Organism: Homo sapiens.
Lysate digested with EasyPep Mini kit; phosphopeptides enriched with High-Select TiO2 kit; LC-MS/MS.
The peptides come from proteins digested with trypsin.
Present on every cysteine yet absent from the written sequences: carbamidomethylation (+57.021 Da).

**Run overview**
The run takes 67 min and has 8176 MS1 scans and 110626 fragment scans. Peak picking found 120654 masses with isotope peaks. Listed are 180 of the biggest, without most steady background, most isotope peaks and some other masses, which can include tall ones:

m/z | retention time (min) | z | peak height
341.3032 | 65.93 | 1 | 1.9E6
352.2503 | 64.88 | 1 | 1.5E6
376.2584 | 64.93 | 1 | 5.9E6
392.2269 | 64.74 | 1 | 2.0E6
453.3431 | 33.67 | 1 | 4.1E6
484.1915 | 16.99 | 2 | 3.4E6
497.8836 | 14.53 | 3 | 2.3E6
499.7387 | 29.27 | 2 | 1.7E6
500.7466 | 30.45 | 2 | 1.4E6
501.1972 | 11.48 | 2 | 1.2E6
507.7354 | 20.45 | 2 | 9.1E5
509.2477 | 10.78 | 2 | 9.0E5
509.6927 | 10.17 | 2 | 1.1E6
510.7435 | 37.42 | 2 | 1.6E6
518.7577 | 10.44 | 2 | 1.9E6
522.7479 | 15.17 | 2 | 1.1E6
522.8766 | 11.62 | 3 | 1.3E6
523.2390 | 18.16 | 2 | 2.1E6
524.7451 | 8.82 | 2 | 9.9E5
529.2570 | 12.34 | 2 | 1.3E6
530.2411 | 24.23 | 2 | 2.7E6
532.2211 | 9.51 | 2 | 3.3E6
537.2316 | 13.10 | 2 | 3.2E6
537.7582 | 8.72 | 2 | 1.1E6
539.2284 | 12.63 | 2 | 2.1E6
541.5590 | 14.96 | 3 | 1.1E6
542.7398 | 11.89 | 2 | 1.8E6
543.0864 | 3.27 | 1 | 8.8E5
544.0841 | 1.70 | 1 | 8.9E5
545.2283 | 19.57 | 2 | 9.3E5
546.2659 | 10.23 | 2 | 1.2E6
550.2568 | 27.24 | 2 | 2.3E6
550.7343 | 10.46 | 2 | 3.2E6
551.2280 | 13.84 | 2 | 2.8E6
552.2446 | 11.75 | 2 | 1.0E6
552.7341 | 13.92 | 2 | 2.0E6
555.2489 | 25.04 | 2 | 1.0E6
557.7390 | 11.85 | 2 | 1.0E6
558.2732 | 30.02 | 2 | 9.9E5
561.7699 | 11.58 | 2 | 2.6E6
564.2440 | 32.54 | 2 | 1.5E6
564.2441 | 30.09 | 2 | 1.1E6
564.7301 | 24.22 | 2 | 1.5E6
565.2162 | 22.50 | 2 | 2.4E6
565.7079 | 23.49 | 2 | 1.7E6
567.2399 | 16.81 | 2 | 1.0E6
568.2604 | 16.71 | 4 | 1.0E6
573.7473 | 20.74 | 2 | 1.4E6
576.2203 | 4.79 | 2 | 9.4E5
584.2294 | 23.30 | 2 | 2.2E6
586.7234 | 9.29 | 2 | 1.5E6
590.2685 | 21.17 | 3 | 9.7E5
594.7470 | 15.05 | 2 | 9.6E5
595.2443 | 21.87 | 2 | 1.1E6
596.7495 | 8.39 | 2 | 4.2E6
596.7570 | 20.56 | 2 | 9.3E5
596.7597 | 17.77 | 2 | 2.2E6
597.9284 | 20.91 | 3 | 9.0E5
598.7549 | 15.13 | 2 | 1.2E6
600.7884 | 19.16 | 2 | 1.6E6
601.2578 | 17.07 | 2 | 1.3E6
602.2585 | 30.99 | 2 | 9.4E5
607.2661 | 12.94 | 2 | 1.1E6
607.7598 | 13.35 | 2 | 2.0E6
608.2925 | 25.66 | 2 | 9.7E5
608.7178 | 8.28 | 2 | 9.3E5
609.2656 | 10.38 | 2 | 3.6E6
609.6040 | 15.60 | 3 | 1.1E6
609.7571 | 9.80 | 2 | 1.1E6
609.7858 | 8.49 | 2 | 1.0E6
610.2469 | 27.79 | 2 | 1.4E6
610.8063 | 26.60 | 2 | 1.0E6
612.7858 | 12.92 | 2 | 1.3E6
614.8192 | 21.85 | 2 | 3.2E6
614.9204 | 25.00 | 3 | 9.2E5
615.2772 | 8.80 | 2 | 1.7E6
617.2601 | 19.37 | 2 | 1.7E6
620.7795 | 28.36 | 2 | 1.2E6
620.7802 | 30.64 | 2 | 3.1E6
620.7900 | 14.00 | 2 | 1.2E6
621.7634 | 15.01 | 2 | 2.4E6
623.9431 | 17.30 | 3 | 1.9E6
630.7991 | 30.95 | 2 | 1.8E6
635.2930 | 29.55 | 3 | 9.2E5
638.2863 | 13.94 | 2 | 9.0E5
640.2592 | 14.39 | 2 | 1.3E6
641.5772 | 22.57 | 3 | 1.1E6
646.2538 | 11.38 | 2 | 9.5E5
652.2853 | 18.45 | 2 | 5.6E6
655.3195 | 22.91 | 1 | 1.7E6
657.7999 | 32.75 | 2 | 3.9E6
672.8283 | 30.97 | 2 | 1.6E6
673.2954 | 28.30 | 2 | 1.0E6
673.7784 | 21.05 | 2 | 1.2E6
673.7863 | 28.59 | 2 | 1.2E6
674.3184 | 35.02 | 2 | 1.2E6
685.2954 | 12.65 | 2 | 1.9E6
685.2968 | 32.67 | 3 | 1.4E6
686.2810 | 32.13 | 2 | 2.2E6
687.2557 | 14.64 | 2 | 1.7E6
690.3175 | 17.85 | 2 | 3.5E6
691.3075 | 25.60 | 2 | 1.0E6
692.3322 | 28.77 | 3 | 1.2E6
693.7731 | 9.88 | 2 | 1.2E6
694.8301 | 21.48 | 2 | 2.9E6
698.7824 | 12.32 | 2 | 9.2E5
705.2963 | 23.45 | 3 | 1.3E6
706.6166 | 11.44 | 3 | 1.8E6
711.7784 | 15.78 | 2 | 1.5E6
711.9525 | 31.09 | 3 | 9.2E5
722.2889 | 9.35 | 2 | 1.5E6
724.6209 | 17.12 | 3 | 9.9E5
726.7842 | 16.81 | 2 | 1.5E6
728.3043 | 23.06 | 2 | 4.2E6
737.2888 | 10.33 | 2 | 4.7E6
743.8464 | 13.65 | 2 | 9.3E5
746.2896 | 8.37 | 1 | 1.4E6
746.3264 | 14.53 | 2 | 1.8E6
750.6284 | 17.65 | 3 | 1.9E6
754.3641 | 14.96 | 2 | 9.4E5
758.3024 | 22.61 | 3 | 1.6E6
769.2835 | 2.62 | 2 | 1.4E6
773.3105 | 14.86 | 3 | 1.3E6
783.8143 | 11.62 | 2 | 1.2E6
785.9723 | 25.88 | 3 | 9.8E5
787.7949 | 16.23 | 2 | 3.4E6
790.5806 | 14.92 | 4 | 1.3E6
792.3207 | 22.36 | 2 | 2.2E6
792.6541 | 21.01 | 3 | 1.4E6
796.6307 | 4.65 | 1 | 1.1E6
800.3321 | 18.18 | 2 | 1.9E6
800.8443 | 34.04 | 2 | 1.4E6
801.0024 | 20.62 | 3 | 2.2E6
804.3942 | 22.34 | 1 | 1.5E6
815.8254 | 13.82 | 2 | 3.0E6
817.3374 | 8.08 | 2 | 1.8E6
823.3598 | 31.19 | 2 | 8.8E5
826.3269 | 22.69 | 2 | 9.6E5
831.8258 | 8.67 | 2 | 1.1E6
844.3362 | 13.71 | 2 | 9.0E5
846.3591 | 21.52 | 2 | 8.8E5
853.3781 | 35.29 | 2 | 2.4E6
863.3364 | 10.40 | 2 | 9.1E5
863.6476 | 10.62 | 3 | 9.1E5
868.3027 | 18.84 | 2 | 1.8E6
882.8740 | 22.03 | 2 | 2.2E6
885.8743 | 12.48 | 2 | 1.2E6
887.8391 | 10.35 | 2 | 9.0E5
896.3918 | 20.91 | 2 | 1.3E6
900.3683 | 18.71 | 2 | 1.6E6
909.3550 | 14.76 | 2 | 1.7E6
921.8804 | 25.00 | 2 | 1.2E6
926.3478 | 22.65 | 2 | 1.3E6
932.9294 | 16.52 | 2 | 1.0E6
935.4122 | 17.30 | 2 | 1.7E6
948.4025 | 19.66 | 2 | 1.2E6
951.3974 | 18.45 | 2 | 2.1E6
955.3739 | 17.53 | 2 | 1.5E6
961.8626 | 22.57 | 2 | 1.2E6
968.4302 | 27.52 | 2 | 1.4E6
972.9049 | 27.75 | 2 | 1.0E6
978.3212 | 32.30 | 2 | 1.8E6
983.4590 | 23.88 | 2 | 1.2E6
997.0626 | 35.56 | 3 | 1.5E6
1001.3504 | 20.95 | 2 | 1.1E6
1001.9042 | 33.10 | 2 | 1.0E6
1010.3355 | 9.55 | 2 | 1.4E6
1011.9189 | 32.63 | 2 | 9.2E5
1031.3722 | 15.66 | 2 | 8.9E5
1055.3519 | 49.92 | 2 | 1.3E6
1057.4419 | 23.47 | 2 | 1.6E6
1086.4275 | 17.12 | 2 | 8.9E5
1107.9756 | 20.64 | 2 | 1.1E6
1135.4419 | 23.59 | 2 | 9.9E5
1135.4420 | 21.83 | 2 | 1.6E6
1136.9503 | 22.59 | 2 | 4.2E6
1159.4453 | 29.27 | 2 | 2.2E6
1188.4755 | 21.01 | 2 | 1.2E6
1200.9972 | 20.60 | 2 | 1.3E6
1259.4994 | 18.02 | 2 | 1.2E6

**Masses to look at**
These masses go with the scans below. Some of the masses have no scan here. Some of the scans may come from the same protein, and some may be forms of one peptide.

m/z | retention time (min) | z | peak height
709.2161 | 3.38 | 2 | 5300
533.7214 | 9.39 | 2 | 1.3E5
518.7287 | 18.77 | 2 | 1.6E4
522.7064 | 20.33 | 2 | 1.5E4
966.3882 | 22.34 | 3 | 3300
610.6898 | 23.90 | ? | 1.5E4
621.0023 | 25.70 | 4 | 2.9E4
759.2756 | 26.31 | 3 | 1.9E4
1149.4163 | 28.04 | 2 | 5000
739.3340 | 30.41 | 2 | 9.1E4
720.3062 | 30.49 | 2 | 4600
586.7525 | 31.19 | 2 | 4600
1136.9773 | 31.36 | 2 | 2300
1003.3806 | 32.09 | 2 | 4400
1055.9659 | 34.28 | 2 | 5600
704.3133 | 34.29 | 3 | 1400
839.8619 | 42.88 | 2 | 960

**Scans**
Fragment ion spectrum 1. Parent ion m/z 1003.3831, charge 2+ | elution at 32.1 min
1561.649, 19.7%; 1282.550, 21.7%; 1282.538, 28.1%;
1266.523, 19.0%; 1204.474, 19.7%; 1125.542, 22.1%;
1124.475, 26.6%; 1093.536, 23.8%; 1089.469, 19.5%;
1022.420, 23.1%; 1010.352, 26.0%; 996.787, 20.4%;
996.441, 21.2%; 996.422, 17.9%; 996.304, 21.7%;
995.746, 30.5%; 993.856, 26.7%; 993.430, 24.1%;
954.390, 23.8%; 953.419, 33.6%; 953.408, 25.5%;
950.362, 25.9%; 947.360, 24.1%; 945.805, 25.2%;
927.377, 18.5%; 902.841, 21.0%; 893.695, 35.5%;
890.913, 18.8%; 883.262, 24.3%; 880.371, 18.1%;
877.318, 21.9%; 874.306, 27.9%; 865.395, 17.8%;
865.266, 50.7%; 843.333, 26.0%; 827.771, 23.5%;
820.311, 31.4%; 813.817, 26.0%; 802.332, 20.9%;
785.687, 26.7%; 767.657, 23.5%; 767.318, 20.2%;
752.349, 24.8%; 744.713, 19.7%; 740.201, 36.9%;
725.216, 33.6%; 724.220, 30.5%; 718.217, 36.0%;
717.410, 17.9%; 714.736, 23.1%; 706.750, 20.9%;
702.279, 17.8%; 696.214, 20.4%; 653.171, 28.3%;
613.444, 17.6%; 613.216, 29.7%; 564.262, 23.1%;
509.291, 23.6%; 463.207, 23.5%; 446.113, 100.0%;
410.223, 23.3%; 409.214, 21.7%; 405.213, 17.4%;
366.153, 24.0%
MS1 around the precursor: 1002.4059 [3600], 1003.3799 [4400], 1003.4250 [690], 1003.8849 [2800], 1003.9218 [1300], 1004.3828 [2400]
Proposed peptides:
* AMY[Phospho]DYSAQDEDEVSFR [0.75]
* AMYDY[Phospho]SAQDEDEVSFR [0.15]
These differ only in where the modification sits.
Source protein: Nebulette (NEBL, O76041)
Identified fragments for the first candidate: 409.214 = y(3) | 446.113 = b(3) | 752.349 = y(6) | 954.390 = parent-H3PO4^2+ | 996.422 = y(8) | 1010.352 = b(8) | 1124.475 = y(9) | 1282.550 = y(11)

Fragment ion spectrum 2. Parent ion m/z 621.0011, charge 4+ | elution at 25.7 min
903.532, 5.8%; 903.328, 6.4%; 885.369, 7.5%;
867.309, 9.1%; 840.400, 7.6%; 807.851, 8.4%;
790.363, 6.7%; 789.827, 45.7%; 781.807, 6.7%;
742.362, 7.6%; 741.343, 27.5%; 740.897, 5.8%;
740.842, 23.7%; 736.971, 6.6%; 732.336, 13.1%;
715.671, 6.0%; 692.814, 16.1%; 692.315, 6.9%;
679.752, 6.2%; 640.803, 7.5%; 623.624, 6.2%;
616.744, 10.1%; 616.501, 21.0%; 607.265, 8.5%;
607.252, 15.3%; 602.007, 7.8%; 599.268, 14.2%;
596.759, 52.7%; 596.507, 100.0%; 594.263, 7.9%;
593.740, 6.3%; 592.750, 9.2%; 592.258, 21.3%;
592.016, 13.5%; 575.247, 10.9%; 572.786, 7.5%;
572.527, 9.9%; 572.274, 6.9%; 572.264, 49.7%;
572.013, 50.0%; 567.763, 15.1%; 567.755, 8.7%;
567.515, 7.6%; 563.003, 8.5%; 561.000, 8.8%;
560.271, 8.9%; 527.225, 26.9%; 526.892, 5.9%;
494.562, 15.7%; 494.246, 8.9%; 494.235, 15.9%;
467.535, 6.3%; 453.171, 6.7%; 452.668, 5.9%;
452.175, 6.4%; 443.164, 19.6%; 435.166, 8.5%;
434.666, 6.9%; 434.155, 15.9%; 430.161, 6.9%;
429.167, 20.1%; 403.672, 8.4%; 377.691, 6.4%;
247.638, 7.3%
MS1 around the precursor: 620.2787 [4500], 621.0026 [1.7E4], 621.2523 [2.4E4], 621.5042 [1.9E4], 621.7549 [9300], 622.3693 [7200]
Proposed peptides:
* ERDHS[Phospho]PTPSVFNS[Phospho]DEERYR [0.50]
* ERDHSPT[Phospho]PSVFNS[Phospho]DEERYR [0.05]
* something unlisted [0.45]
These differ only in where the modification sits.
Source protein: Pre-mRNA 3'-end-processing factor FIP1 (FIP1L1, Q6UN15), if the peptide is right
Identified fragments for the first candidate: 443.164 = b(7)-H2O^2+ | 452.175 = b(7)^2+ | 526.892 = y(12)^3+ | 593.740 = b(10)^2+ | 596.507 = parent-H3PO4^4+ | 596.759 = parent-H3PO4^4+ isotope | 599.268 = y(9)-H3PO4^2+ | 607.252 = b(5)-H3PO4 | 616.501 = parent-H2O^4+ | 616.744 = parent-NH3^4+ | 692.315 = y(11)-H3PO4^2+ | 740.842 = y(12)-H3PO4^2+ | 741.343 = y(12)-H3PO4^2+ isotope | 789.827 = y(12)^2+ | 903.328 = b(7)

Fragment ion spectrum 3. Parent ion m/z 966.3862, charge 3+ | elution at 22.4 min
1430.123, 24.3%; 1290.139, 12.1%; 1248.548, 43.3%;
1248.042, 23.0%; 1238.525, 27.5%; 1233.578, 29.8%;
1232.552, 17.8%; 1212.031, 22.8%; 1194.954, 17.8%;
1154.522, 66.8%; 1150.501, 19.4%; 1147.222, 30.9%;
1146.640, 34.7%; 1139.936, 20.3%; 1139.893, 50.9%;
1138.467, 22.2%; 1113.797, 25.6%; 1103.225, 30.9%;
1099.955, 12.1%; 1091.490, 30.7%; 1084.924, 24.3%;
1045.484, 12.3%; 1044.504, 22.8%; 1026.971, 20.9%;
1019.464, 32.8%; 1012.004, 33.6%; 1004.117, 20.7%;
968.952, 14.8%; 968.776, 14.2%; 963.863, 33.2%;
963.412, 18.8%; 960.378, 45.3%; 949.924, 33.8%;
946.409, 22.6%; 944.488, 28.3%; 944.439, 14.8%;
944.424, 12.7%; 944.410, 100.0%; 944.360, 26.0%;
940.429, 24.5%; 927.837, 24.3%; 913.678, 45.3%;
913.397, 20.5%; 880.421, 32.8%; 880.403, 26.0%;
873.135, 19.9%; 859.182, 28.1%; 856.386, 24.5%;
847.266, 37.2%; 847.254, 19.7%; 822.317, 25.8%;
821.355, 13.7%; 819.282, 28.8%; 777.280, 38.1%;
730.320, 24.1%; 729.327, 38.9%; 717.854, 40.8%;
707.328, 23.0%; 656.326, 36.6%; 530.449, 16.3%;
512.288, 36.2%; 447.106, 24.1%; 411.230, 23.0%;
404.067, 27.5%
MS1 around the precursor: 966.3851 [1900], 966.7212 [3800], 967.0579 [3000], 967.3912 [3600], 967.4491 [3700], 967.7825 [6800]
Proposed peptides:
* Y[Phospho]CADQQPENHEVDTSVSGAGCTTYK [0.90]
Source protein: RAB7A-interacting MON1-CCZ1 complex subunit 1 (RIMOC1, A6NDU8)
Identified fragments: 404.067 = b(2) | 411.230 = y(3) | 447.106 = a(3) | 729.327 = y(6) | 856.386 = y(16)^2+ | 913.397 = y(17)^2+ | 927.837 = b(15)^2+ | 944.410 = y(9) | 960.378 = parent-H2O^3+ | 1084.924 = b(19)^2+ | 1154.522 = y(21)^2+ | 1212.031 = y(22)^2+ | 1238.525 = y(23)-H2O^2+

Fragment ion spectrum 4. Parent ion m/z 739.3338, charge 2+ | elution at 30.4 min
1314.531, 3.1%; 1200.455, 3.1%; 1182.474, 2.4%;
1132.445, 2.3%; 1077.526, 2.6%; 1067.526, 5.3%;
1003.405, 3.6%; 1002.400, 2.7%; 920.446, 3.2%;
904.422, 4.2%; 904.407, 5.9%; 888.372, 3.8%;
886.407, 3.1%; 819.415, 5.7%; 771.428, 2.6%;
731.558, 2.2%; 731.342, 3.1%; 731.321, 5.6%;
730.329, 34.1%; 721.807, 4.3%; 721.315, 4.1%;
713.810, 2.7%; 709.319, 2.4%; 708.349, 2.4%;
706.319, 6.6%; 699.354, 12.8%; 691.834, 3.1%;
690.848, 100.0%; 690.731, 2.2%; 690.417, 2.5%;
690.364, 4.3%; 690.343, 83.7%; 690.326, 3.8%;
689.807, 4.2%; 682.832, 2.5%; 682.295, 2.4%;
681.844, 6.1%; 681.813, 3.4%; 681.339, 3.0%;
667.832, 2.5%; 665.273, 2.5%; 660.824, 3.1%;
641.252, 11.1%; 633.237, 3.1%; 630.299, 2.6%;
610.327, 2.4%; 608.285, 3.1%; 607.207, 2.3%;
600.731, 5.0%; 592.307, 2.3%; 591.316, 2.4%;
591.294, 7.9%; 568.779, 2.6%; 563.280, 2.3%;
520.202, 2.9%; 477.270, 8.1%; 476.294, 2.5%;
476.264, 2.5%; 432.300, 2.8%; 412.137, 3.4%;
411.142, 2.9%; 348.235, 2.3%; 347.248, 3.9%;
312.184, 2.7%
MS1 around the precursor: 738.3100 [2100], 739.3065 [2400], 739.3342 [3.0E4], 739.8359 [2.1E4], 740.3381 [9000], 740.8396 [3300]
Proposed peptides:
* SRS[Phospho]FTLDDESLK [0.50]
* S[Phospho]RSFTLDDESLK [0.45]
These differ only in where the modification sits.
Source protein: Proline and serine-rich protein 2 (PROSER2, Q86WR7)
Identified fragments for the first candidate: 411.142 = b(3) | 476.264 = y(4) | 568.779 = y(10)-H3PO4^2+ | 591.294 = y(5) | 600.731 = b(10)-H2O^2+ | 641.252 = b(5)-H2O | 690.343 = parent-H3PO4^2+ | 706.319 = y(6) | 730.329 = parent-H2O^2+ | 819.415 = y(7) | 904.422 = b(8)-H3PO4 | 920.446 = y(8) | 1002.400 = b(8) | 1067.526 = y(9) | 1200.455 = b(10)-H2O | 1314.531 = b(11)-NH3

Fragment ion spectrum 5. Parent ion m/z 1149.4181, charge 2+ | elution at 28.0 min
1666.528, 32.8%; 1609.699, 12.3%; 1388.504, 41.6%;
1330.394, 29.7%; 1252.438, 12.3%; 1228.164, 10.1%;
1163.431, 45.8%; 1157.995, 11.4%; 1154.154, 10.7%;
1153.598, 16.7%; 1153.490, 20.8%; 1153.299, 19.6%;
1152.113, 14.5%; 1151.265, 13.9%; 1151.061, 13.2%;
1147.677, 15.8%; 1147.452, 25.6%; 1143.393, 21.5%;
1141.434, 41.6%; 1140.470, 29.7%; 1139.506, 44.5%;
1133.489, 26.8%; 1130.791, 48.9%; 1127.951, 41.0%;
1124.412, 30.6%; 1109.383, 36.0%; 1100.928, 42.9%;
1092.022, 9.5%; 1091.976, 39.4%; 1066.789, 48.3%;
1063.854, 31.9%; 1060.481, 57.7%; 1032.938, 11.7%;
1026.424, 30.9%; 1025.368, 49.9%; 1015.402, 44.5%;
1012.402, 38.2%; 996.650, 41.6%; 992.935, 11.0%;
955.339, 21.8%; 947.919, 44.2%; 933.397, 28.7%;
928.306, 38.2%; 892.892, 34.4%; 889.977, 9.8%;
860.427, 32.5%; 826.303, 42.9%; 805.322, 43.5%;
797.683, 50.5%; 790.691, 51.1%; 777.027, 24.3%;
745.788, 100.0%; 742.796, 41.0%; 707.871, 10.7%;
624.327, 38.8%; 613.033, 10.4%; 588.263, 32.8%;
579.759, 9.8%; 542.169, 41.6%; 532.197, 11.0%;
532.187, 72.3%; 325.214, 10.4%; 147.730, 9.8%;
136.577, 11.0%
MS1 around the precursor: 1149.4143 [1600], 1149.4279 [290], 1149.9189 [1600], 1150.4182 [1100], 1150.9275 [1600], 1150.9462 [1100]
Proposed peptides:
* MEQPFYHDDSY[Phospho]TATGY[Phospho]GR [0.50]
* MEQPFYHDDS[Phospho]YTATGY[Phospho]GR [0.35]
* MEQPFY[Phospho]HDDSYTATGY[Phospho]GR [0.05]
These differ only in where the modification sits.
Source protein: Transcription factor JunB (JUNB, P17275)
Identified fragments for the first candidate: 532.187 = y(4) | 805.322 = y(7) | 933.397 = b(7) | 955.339 = y(15)^2+ | 1163.431 = b(9)

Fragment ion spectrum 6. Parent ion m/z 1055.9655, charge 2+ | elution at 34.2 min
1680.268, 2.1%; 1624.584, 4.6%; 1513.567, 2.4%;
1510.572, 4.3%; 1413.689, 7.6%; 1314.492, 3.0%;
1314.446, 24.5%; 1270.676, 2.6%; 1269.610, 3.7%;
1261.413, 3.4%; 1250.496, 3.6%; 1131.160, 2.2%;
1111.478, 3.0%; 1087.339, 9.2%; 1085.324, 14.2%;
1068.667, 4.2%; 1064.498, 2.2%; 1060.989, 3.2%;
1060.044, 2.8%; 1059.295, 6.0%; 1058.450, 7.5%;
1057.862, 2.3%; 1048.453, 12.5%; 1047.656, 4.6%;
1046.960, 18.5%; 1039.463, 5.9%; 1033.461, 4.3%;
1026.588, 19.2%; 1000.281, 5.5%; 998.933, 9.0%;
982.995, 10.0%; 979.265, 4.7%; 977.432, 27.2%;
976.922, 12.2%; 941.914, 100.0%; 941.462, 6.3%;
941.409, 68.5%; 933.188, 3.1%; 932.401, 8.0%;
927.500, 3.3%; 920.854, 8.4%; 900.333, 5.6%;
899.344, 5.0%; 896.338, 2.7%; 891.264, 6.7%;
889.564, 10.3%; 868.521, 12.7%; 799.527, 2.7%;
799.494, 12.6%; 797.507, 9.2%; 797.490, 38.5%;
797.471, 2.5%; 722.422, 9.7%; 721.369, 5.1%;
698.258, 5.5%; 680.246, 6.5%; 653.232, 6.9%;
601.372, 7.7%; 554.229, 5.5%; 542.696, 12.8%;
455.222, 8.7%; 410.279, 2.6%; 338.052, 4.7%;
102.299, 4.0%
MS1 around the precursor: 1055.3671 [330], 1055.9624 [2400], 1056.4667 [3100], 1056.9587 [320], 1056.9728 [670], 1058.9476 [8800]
Proposed peptides:
* TGAPQY[Phospho]GSY[Phospho]GTAPVNLNIK [0.98]
Source protein: Pre-mRNA 3'-end-processing factor FIP1 (FIP1L1, Q6UN15)
Identified fragments: 455.222 = b(5) | 601.372 = y(5) | 680.246 = b(6)-H2O | 698.258 = b(6) | 797.490 = y(7) | 868.521 = y(8) | 932.401 = y(16)-H2O^2+ | 941.409 = y(16)^2+ | 941.914 = y(16)^2+ isotope | 976.922 = y(17)^2+ | 977.432 = y(17)^2+ isotope | 1026.588 = y(10) | 1046.960 = parent-H2O^2+ | 1085.324 = b(9) | 1269.610 = y(11) | 1314.446 = b(12) | 1413.689 = y(13) | 1510.572 = b(14) | 1624.584 = b(15)

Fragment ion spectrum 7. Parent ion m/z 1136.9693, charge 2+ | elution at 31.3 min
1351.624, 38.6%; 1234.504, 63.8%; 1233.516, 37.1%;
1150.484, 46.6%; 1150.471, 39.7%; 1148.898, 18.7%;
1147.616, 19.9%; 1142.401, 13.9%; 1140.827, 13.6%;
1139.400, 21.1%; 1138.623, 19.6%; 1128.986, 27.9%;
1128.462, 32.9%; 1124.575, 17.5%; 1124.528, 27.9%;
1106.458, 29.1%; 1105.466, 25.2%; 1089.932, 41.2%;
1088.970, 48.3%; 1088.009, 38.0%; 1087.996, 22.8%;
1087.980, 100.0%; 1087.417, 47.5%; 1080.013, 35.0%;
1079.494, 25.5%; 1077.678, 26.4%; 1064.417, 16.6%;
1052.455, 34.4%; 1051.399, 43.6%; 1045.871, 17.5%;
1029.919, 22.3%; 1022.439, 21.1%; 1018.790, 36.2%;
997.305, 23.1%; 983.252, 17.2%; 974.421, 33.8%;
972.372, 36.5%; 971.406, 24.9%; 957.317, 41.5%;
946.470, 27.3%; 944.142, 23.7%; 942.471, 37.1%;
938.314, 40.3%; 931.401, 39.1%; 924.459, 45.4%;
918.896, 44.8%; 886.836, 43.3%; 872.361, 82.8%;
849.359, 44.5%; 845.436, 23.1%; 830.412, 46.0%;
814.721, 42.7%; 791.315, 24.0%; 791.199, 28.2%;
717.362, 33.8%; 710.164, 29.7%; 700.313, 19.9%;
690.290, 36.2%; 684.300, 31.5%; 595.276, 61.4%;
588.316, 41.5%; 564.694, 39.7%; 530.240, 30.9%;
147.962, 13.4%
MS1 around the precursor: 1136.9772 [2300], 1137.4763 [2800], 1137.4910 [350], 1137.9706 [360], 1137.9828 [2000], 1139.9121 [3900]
Proposed peptides:
* ITAEDCTMEVT[Phospho]PGAEIQDGR [0.90]
Source protein: Pre-mRNA 3'-end-processing factor FIP1 (FIP1L1, Q6UN15)
Identified fragments: 530.240 = b(5) | 588.316 = y(5) | 690.290 = b(6) | 700.313 = y(6)-NH3 | 717.362 = y(6) | 791.315 = b(7) | 872.361 = y(15)^2+ | 924.459 = y(9)-H2O | 942.471 = y(9) | 1029.919 = y(18)^2+ | 1051.399 = b(9) | 1087.996 = parent-H3PO4^2+ | 1105.466 = y(10)-H2O | 1106.458 = y(10)-NH3 | 1124.575 = y(11)-H3PO4 | 1128.462 = parent-NH3^2+ | 1150.471 = b(10) | 1233.516 = b(11)-H3PO4 | 1351.624 = y(12)

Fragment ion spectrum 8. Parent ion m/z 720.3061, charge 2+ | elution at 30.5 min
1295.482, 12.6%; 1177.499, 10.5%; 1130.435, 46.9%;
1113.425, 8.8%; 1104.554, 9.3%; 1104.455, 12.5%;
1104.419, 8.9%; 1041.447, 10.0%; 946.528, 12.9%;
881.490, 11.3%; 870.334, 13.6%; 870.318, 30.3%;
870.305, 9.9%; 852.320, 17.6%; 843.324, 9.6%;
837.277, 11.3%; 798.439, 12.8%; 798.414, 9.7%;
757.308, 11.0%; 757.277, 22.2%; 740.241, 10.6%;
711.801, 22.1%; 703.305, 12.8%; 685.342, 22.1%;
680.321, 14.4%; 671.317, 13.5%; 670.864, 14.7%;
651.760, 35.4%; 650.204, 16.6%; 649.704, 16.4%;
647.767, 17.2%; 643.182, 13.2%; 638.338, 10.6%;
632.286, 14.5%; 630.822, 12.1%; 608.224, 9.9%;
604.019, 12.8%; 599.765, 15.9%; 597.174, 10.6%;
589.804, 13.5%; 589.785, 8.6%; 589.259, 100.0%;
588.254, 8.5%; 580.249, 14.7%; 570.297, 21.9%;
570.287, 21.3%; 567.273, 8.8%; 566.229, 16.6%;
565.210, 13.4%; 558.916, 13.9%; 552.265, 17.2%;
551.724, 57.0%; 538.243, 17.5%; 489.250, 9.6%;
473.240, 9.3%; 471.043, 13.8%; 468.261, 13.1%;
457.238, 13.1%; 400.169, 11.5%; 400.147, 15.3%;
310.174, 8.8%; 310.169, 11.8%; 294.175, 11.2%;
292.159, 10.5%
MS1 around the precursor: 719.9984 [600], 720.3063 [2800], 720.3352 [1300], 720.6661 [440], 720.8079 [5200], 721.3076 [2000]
Proposed peptides:
* FDHY[Phospho]LNPYYK [0.99]
Source protein: Splicing factor, suppressor of white-apricot homolog (SFSWAP, Q12872)
Identified fragments: 310.174 = y(2) | 400.169 = b(3) | 473.240 = y(3) | 570.297 = y(4) | 589.259 = y(8)^2+ | 608.224 = int(HY[Phospho]LN) | 643.182 = b(4) | 671.317 = parent-H3PO4^2+ | 711.801 = parent-NH3^2+ | 852.320 = b(6)-H2O | 870.318 = b(6) | 1113.425 = b(8)-NH3 | 1130.435 = b(8) | 1177.499 = y(8)

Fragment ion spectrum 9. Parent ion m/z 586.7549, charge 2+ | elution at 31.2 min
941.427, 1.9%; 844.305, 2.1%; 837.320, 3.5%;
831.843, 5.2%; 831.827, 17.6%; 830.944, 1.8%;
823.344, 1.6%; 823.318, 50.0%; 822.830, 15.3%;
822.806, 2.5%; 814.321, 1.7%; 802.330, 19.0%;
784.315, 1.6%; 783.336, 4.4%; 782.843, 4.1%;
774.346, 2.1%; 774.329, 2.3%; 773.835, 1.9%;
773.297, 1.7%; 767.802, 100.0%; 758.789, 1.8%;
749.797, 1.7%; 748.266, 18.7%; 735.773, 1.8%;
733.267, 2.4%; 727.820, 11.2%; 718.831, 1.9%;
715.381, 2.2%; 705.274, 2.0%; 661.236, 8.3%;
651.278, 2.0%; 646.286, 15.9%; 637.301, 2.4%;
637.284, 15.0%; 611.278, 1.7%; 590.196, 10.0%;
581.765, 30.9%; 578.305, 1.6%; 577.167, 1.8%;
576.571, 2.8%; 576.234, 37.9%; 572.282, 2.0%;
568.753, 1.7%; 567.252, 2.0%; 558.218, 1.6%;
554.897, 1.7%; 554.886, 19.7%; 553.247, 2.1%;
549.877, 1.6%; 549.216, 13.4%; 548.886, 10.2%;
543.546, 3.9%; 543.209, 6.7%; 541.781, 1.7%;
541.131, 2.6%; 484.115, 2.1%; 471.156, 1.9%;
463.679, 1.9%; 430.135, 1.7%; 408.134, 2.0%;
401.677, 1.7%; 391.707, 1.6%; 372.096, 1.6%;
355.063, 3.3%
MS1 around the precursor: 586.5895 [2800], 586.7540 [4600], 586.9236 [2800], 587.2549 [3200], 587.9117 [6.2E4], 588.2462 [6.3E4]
Proposed peptides:
* [Gln->pyro-Glu]-QSLISAGDY[Phospho]R [0.90]
Source protein: SWI/SNF-related matrix-associated actin-dependent regulator of chromatin subfamily A member 1 (SMARCA1, P28370)
Identified fragments: 590.196 = y(4) | 661.236 = y(5) | 748.266 = y(6)

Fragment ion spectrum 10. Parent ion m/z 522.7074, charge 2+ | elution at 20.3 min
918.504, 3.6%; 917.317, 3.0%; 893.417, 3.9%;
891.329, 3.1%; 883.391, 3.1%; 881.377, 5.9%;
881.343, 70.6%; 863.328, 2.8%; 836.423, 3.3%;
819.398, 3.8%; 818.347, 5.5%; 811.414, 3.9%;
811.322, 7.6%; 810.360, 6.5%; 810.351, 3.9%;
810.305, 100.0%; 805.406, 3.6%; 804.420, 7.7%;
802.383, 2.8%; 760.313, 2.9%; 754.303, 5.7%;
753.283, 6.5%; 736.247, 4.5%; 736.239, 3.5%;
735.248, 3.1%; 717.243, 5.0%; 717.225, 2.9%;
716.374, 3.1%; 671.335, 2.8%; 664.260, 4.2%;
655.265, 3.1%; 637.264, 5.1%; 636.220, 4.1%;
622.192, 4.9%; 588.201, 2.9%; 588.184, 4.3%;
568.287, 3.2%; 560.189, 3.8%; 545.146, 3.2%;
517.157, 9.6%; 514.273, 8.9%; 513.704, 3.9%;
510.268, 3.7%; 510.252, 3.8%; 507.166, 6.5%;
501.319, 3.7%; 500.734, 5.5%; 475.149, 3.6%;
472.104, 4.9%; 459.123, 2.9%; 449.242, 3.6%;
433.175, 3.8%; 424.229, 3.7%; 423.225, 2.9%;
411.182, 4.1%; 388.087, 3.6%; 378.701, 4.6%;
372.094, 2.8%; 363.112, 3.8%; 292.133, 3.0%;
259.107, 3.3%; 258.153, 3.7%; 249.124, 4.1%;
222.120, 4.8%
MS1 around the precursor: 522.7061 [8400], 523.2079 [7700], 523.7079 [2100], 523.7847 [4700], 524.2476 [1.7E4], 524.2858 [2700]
Proposed peptides:
* YAGY[Phospho]SFEK [0.99]
Source protein: Mitogen-activated protein kinase 8 (MAPK8, P45983)
Identified fragments: 292.133 = b(3) | 372.094 = int(AGY[Phospho]) | 388.087 = int(GY[Phospho]S) | 423.225 = y(3) | 459.123 = int(AGY[Phospho]S) | 510.252 = y(4) | 513.704 = parent-H2O^2+ | 517.157 = b(4)-H2O | 622.192 = b(5) | 736.247 = y(5)-NH3 | 753.283 = y(5) | 810.305 = y(6) | 863.328 = y(7)-H2O | 881.343 = y(7)

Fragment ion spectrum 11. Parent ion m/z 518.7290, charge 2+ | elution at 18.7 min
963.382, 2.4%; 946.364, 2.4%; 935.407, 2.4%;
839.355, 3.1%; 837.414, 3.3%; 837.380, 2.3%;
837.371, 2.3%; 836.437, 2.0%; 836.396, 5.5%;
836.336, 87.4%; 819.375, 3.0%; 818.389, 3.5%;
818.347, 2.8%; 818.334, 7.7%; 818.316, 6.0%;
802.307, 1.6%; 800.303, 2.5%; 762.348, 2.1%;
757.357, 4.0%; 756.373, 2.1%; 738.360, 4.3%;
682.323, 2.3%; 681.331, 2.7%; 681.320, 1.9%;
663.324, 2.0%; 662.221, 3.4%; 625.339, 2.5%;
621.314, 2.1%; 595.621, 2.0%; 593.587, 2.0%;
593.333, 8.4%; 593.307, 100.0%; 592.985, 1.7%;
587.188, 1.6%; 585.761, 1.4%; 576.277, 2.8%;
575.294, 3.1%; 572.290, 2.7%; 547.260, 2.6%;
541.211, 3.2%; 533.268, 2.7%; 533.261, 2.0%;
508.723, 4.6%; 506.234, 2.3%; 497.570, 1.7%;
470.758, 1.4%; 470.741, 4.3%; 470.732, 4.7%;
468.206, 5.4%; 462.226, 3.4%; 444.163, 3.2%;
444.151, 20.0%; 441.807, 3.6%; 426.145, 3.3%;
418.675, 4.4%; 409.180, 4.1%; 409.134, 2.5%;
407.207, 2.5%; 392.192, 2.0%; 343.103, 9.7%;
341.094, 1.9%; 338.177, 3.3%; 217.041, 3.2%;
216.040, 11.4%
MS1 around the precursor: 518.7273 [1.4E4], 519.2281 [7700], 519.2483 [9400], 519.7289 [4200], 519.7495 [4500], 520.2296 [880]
Proposed peptides:
* TVY[Phospho]PASYR [0.99]
Source protein: DNA replication factor Cdt1 (CDT1, Q9H211)
Identified fragments: 338.177 = y(2) | 341.094 = int(Y[Phospho]P) | 407.207 = y(3)-H2O | 418.675 = y(6)^2+ | 426.145 = b(3)-H2O | 444.151 = b(3) | 468.206 = y(7)^2+ | 541.211 = b(4) | 575.294 = y(5)-H2O | 576.277 = y(5)-NH3 | 593.307 = y(5) | 818.316 = y(6)-H2O | 836.336 = y(6) | 935.407 = y(7)

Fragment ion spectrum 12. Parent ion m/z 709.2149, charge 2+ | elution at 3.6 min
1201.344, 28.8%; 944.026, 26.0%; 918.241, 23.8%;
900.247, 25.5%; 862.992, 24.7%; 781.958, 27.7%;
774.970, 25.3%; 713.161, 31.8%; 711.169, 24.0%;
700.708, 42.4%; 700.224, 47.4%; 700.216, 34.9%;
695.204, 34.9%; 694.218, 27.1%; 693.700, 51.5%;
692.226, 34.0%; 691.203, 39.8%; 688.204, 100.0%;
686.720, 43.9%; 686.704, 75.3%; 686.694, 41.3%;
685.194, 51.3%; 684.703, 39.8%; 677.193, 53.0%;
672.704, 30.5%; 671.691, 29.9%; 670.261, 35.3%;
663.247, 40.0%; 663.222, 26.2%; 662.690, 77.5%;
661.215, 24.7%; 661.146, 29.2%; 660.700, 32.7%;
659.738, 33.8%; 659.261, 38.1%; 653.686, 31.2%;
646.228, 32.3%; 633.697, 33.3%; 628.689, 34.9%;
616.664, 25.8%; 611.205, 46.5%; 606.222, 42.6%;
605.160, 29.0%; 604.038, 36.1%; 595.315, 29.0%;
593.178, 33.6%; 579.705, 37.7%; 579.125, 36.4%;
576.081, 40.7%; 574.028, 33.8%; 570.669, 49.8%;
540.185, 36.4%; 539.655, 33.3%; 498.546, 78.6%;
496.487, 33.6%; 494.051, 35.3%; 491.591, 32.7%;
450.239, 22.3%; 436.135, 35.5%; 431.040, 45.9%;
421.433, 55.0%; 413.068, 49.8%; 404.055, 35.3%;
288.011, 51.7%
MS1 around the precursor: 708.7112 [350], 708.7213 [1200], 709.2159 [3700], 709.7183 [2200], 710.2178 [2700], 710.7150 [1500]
Proposed peptides: no peptide assigned

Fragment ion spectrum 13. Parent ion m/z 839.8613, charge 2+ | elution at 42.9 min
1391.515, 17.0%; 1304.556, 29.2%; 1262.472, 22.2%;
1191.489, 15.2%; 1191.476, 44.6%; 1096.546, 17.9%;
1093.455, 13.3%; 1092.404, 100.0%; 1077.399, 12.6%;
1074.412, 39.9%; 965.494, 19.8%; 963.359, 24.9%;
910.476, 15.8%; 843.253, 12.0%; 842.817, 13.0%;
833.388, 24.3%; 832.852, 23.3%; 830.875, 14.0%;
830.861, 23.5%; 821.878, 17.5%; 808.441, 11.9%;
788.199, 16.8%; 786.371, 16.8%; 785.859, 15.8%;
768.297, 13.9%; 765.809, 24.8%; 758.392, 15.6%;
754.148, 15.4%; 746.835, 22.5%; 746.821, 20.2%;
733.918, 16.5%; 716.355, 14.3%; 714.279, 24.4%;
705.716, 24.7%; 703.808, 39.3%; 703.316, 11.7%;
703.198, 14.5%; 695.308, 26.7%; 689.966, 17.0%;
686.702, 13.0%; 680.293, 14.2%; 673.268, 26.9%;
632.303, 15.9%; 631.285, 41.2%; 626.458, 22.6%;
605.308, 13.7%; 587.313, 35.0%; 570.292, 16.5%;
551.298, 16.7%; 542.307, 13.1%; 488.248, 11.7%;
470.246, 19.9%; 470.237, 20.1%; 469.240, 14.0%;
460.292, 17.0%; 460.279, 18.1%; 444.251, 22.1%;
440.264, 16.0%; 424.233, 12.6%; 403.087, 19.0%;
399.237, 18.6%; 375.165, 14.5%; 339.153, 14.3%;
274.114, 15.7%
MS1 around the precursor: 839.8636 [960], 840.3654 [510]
Proposed peptides:
* WSTLVEDY[Phospho]GMELR [0.99]
Source protein: 26S proteasome non-ATPase regulatory subunit 12 (PSMD12, O00232)
Identified fragments: 274.114 = b(2) | 375.165 = b(3) | 399.237 = y(3)-H2O | 470.237 = b(4)-H2O | 488.248 = b(4) | 587.313 = b(5) | 605.308 = y(5) | 703.316 = y(11)^2+ | 716.355 = b(6) | 746.821 = y(12)^2+ | 830.861 = parent-H2O^2+ | 963.359 = y(7) | 1074.412 = b(8) | 1092.404 = y(8) | 1191.476 = y(9) | 1262.472 = b(10) | 1304.556 = y(10) | 1391.515 = b(11)

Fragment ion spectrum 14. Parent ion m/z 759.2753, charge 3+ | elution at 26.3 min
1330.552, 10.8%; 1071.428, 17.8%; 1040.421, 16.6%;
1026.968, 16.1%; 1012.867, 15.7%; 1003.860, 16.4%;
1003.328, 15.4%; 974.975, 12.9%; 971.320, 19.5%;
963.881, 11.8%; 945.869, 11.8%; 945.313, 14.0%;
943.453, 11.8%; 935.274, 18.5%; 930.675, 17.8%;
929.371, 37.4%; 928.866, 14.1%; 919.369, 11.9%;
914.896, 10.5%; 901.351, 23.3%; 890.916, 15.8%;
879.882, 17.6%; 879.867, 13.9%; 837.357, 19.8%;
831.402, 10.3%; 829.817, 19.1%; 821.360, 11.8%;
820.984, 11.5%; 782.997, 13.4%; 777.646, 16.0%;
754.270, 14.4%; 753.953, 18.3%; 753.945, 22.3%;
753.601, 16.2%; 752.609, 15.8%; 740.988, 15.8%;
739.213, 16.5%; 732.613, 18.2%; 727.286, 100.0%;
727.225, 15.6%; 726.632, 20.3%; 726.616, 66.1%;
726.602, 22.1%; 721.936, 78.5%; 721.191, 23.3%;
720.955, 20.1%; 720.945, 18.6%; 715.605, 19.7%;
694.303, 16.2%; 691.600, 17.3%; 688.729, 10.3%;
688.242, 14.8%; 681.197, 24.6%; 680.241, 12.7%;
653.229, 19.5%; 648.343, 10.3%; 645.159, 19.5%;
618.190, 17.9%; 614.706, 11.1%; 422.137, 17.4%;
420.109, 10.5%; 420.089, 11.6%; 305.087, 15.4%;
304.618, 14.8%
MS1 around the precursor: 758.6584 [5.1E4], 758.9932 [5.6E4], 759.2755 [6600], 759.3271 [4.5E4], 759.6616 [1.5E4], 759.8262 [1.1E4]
Proposed peptides:
* DHS[Phospho]PTPSVFNS[Phospho]DEERY[Phospho]R [0.40]
* something unlisted [0.60]
Source protein: Pre-mRNA 3'-end-processing factor FIP1 (FIP1L1, Q6UN15), if the peptide is right
Identified fragments: 420.089 = b(3) | 614.706 = y(8)^2+ | 618.190 = b(5) | 688.242 = y(9)^2+ | 726.616 = parent-H3PO4^3+ | 753.601 = parent-NH3^3+ | 829.817 = y(12)^2+ | 879.882 = y(14)-H3PO4^2+ | 901.351 = b(8) | 928.866 = y(14)^2+ | 1003.860 = y(15)-NH3^2+

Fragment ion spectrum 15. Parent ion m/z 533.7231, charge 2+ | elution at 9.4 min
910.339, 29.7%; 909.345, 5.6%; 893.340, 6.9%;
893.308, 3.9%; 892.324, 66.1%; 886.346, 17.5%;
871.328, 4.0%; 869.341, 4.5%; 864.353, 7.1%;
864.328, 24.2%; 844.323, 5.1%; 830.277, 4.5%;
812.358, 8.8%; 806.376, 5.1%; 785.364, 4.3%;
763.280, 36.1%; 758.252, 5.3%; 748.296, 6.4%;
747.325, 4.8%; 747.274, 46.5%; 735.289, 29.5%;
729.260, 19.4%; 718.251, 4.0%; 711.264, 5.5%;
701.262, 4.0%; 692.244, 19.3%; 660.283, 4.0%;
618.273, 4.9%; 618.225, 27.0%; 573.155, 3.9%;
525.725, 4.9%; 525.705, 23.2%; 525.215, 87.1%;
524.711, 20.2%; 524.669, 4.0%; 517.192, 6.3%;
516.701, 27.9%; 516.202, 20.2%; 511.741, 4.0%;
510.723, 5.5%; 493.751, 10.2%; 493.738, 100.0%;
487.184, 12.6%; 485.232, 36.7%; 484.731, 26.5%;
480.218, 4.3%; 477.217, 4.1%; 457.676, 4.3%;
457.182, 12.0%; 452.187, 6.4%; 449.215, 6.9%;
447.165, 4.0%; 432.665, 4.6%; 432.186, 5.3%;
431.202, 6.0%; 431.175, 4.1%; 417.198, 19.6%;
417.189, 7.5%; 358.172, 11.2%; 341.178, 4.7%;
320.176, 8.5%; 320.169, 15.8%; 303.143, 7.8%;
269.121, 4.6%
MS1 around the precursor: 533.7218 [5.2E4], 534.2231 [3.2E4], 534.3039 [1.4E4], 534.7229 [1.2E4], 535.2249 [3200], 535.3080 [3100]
Proposed peptides:
* YREY[Phospho]AER [0.95]
Source protein: Pre-mRNA 3'-end-processing factor FIP1 (FIP1L1, Q6UN15)
Identified fragments: 303.143 = b(2)-NH3 | 320.169 = b(2) | 358.172 = y(3)-NH3 | 431.202 = b(3)-H2O | 432.186 = b(3)-NH3 | 449.215 = b(3) | 452.187 = y(6)^2+ | 484.731 = parent-H3PO4^2+ | 524.711 = parent-H2O^2+ | 525.215 = parent-NH3^2+ | 573.155 = int(EY[Phospho]AE) | 618.225 = y(4) | 692.244 = b(4) | 729.260 = y(5)-H2O | 735.289 = a(5) | 747.274 = y(5) | 763.280 = b(5) | 864.328 = a(6) | 886.346 = y(6)-NH3 | 892.324 = b(6)

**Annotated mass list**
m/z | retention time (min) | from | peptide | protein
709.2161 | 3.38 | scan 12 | unassigned | -
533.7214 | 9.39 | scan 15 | YREY[Phospho]AER | FIP1L1
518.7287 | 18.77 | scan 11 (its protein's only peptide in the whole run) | TVY[Phospho]PASYR | CDT1 (rests on one peptide)
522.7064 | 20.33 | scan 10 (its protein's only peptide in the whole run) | YAGY[Phospho]SFEK | MAPK8 (rests on one peptide)
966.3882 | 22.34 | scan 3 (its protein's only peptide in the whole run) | Y[Phospho]CADQQPENHEVDTSVSGAGCTTYK | RIMOC1 (rests on one peptide)
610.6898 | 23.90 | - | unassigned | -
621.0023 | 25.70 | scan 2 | ERDHS[Phospho]PTPSVFNS[Phospho]DEERYR (only a guess) | FIP1L1, if the peptide is right
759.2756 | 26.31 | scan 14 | DHS[Phospho]PTPSVFNS[Phospho]DEERY[Phospho]R (only a guess) | FIP1L1, if the peptide is right
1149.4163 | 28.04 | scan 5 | MEQPFYHDDSY[Phospho]TATGY[Phospho]GR (site uncertain) | JUNB
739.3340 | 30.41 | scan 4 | SRS[Phospho]FTLDDESLK (site uncertain) | PROSER2
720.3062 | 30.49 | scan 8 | FDHY[Phospho]LNPYYK | SFSWAP
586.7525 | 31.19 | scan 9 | [Gln->pyro-Glu]-QSLISAGDY[Phospho]R | SMARCA1
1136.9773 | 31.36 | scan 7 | ITAEDCTMEVT[Phospho]PGAEIQDGR | FIP1L1
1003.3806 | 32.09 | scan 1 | AMY[Phospho]DYSAQDEDEVSFR (site uncertain) | NEBL
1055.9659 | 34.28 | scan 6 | TGAPQY[Phospho]GSY[Phospho]GTAPVNLNIK | FIP1L1
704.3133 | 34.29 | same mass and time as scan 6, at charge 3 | TGAPQY[Phospho]GSY[Phospho]GTAPVNLNIK | FIP1L1
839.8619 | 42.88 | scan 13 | WSTLVEDY[Phospho]GMELR | PSMD12

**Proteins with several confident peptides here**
- Scans 6, 7 and 15: 3 peptides of Pre-mRNA 3'-end-processing factor FIP1 (FIP1L1, Q6UN15). These scans cover residues 105-123, 211-230 and 507-513 of its 594 residues. Scans 2 and 14 may belong here too.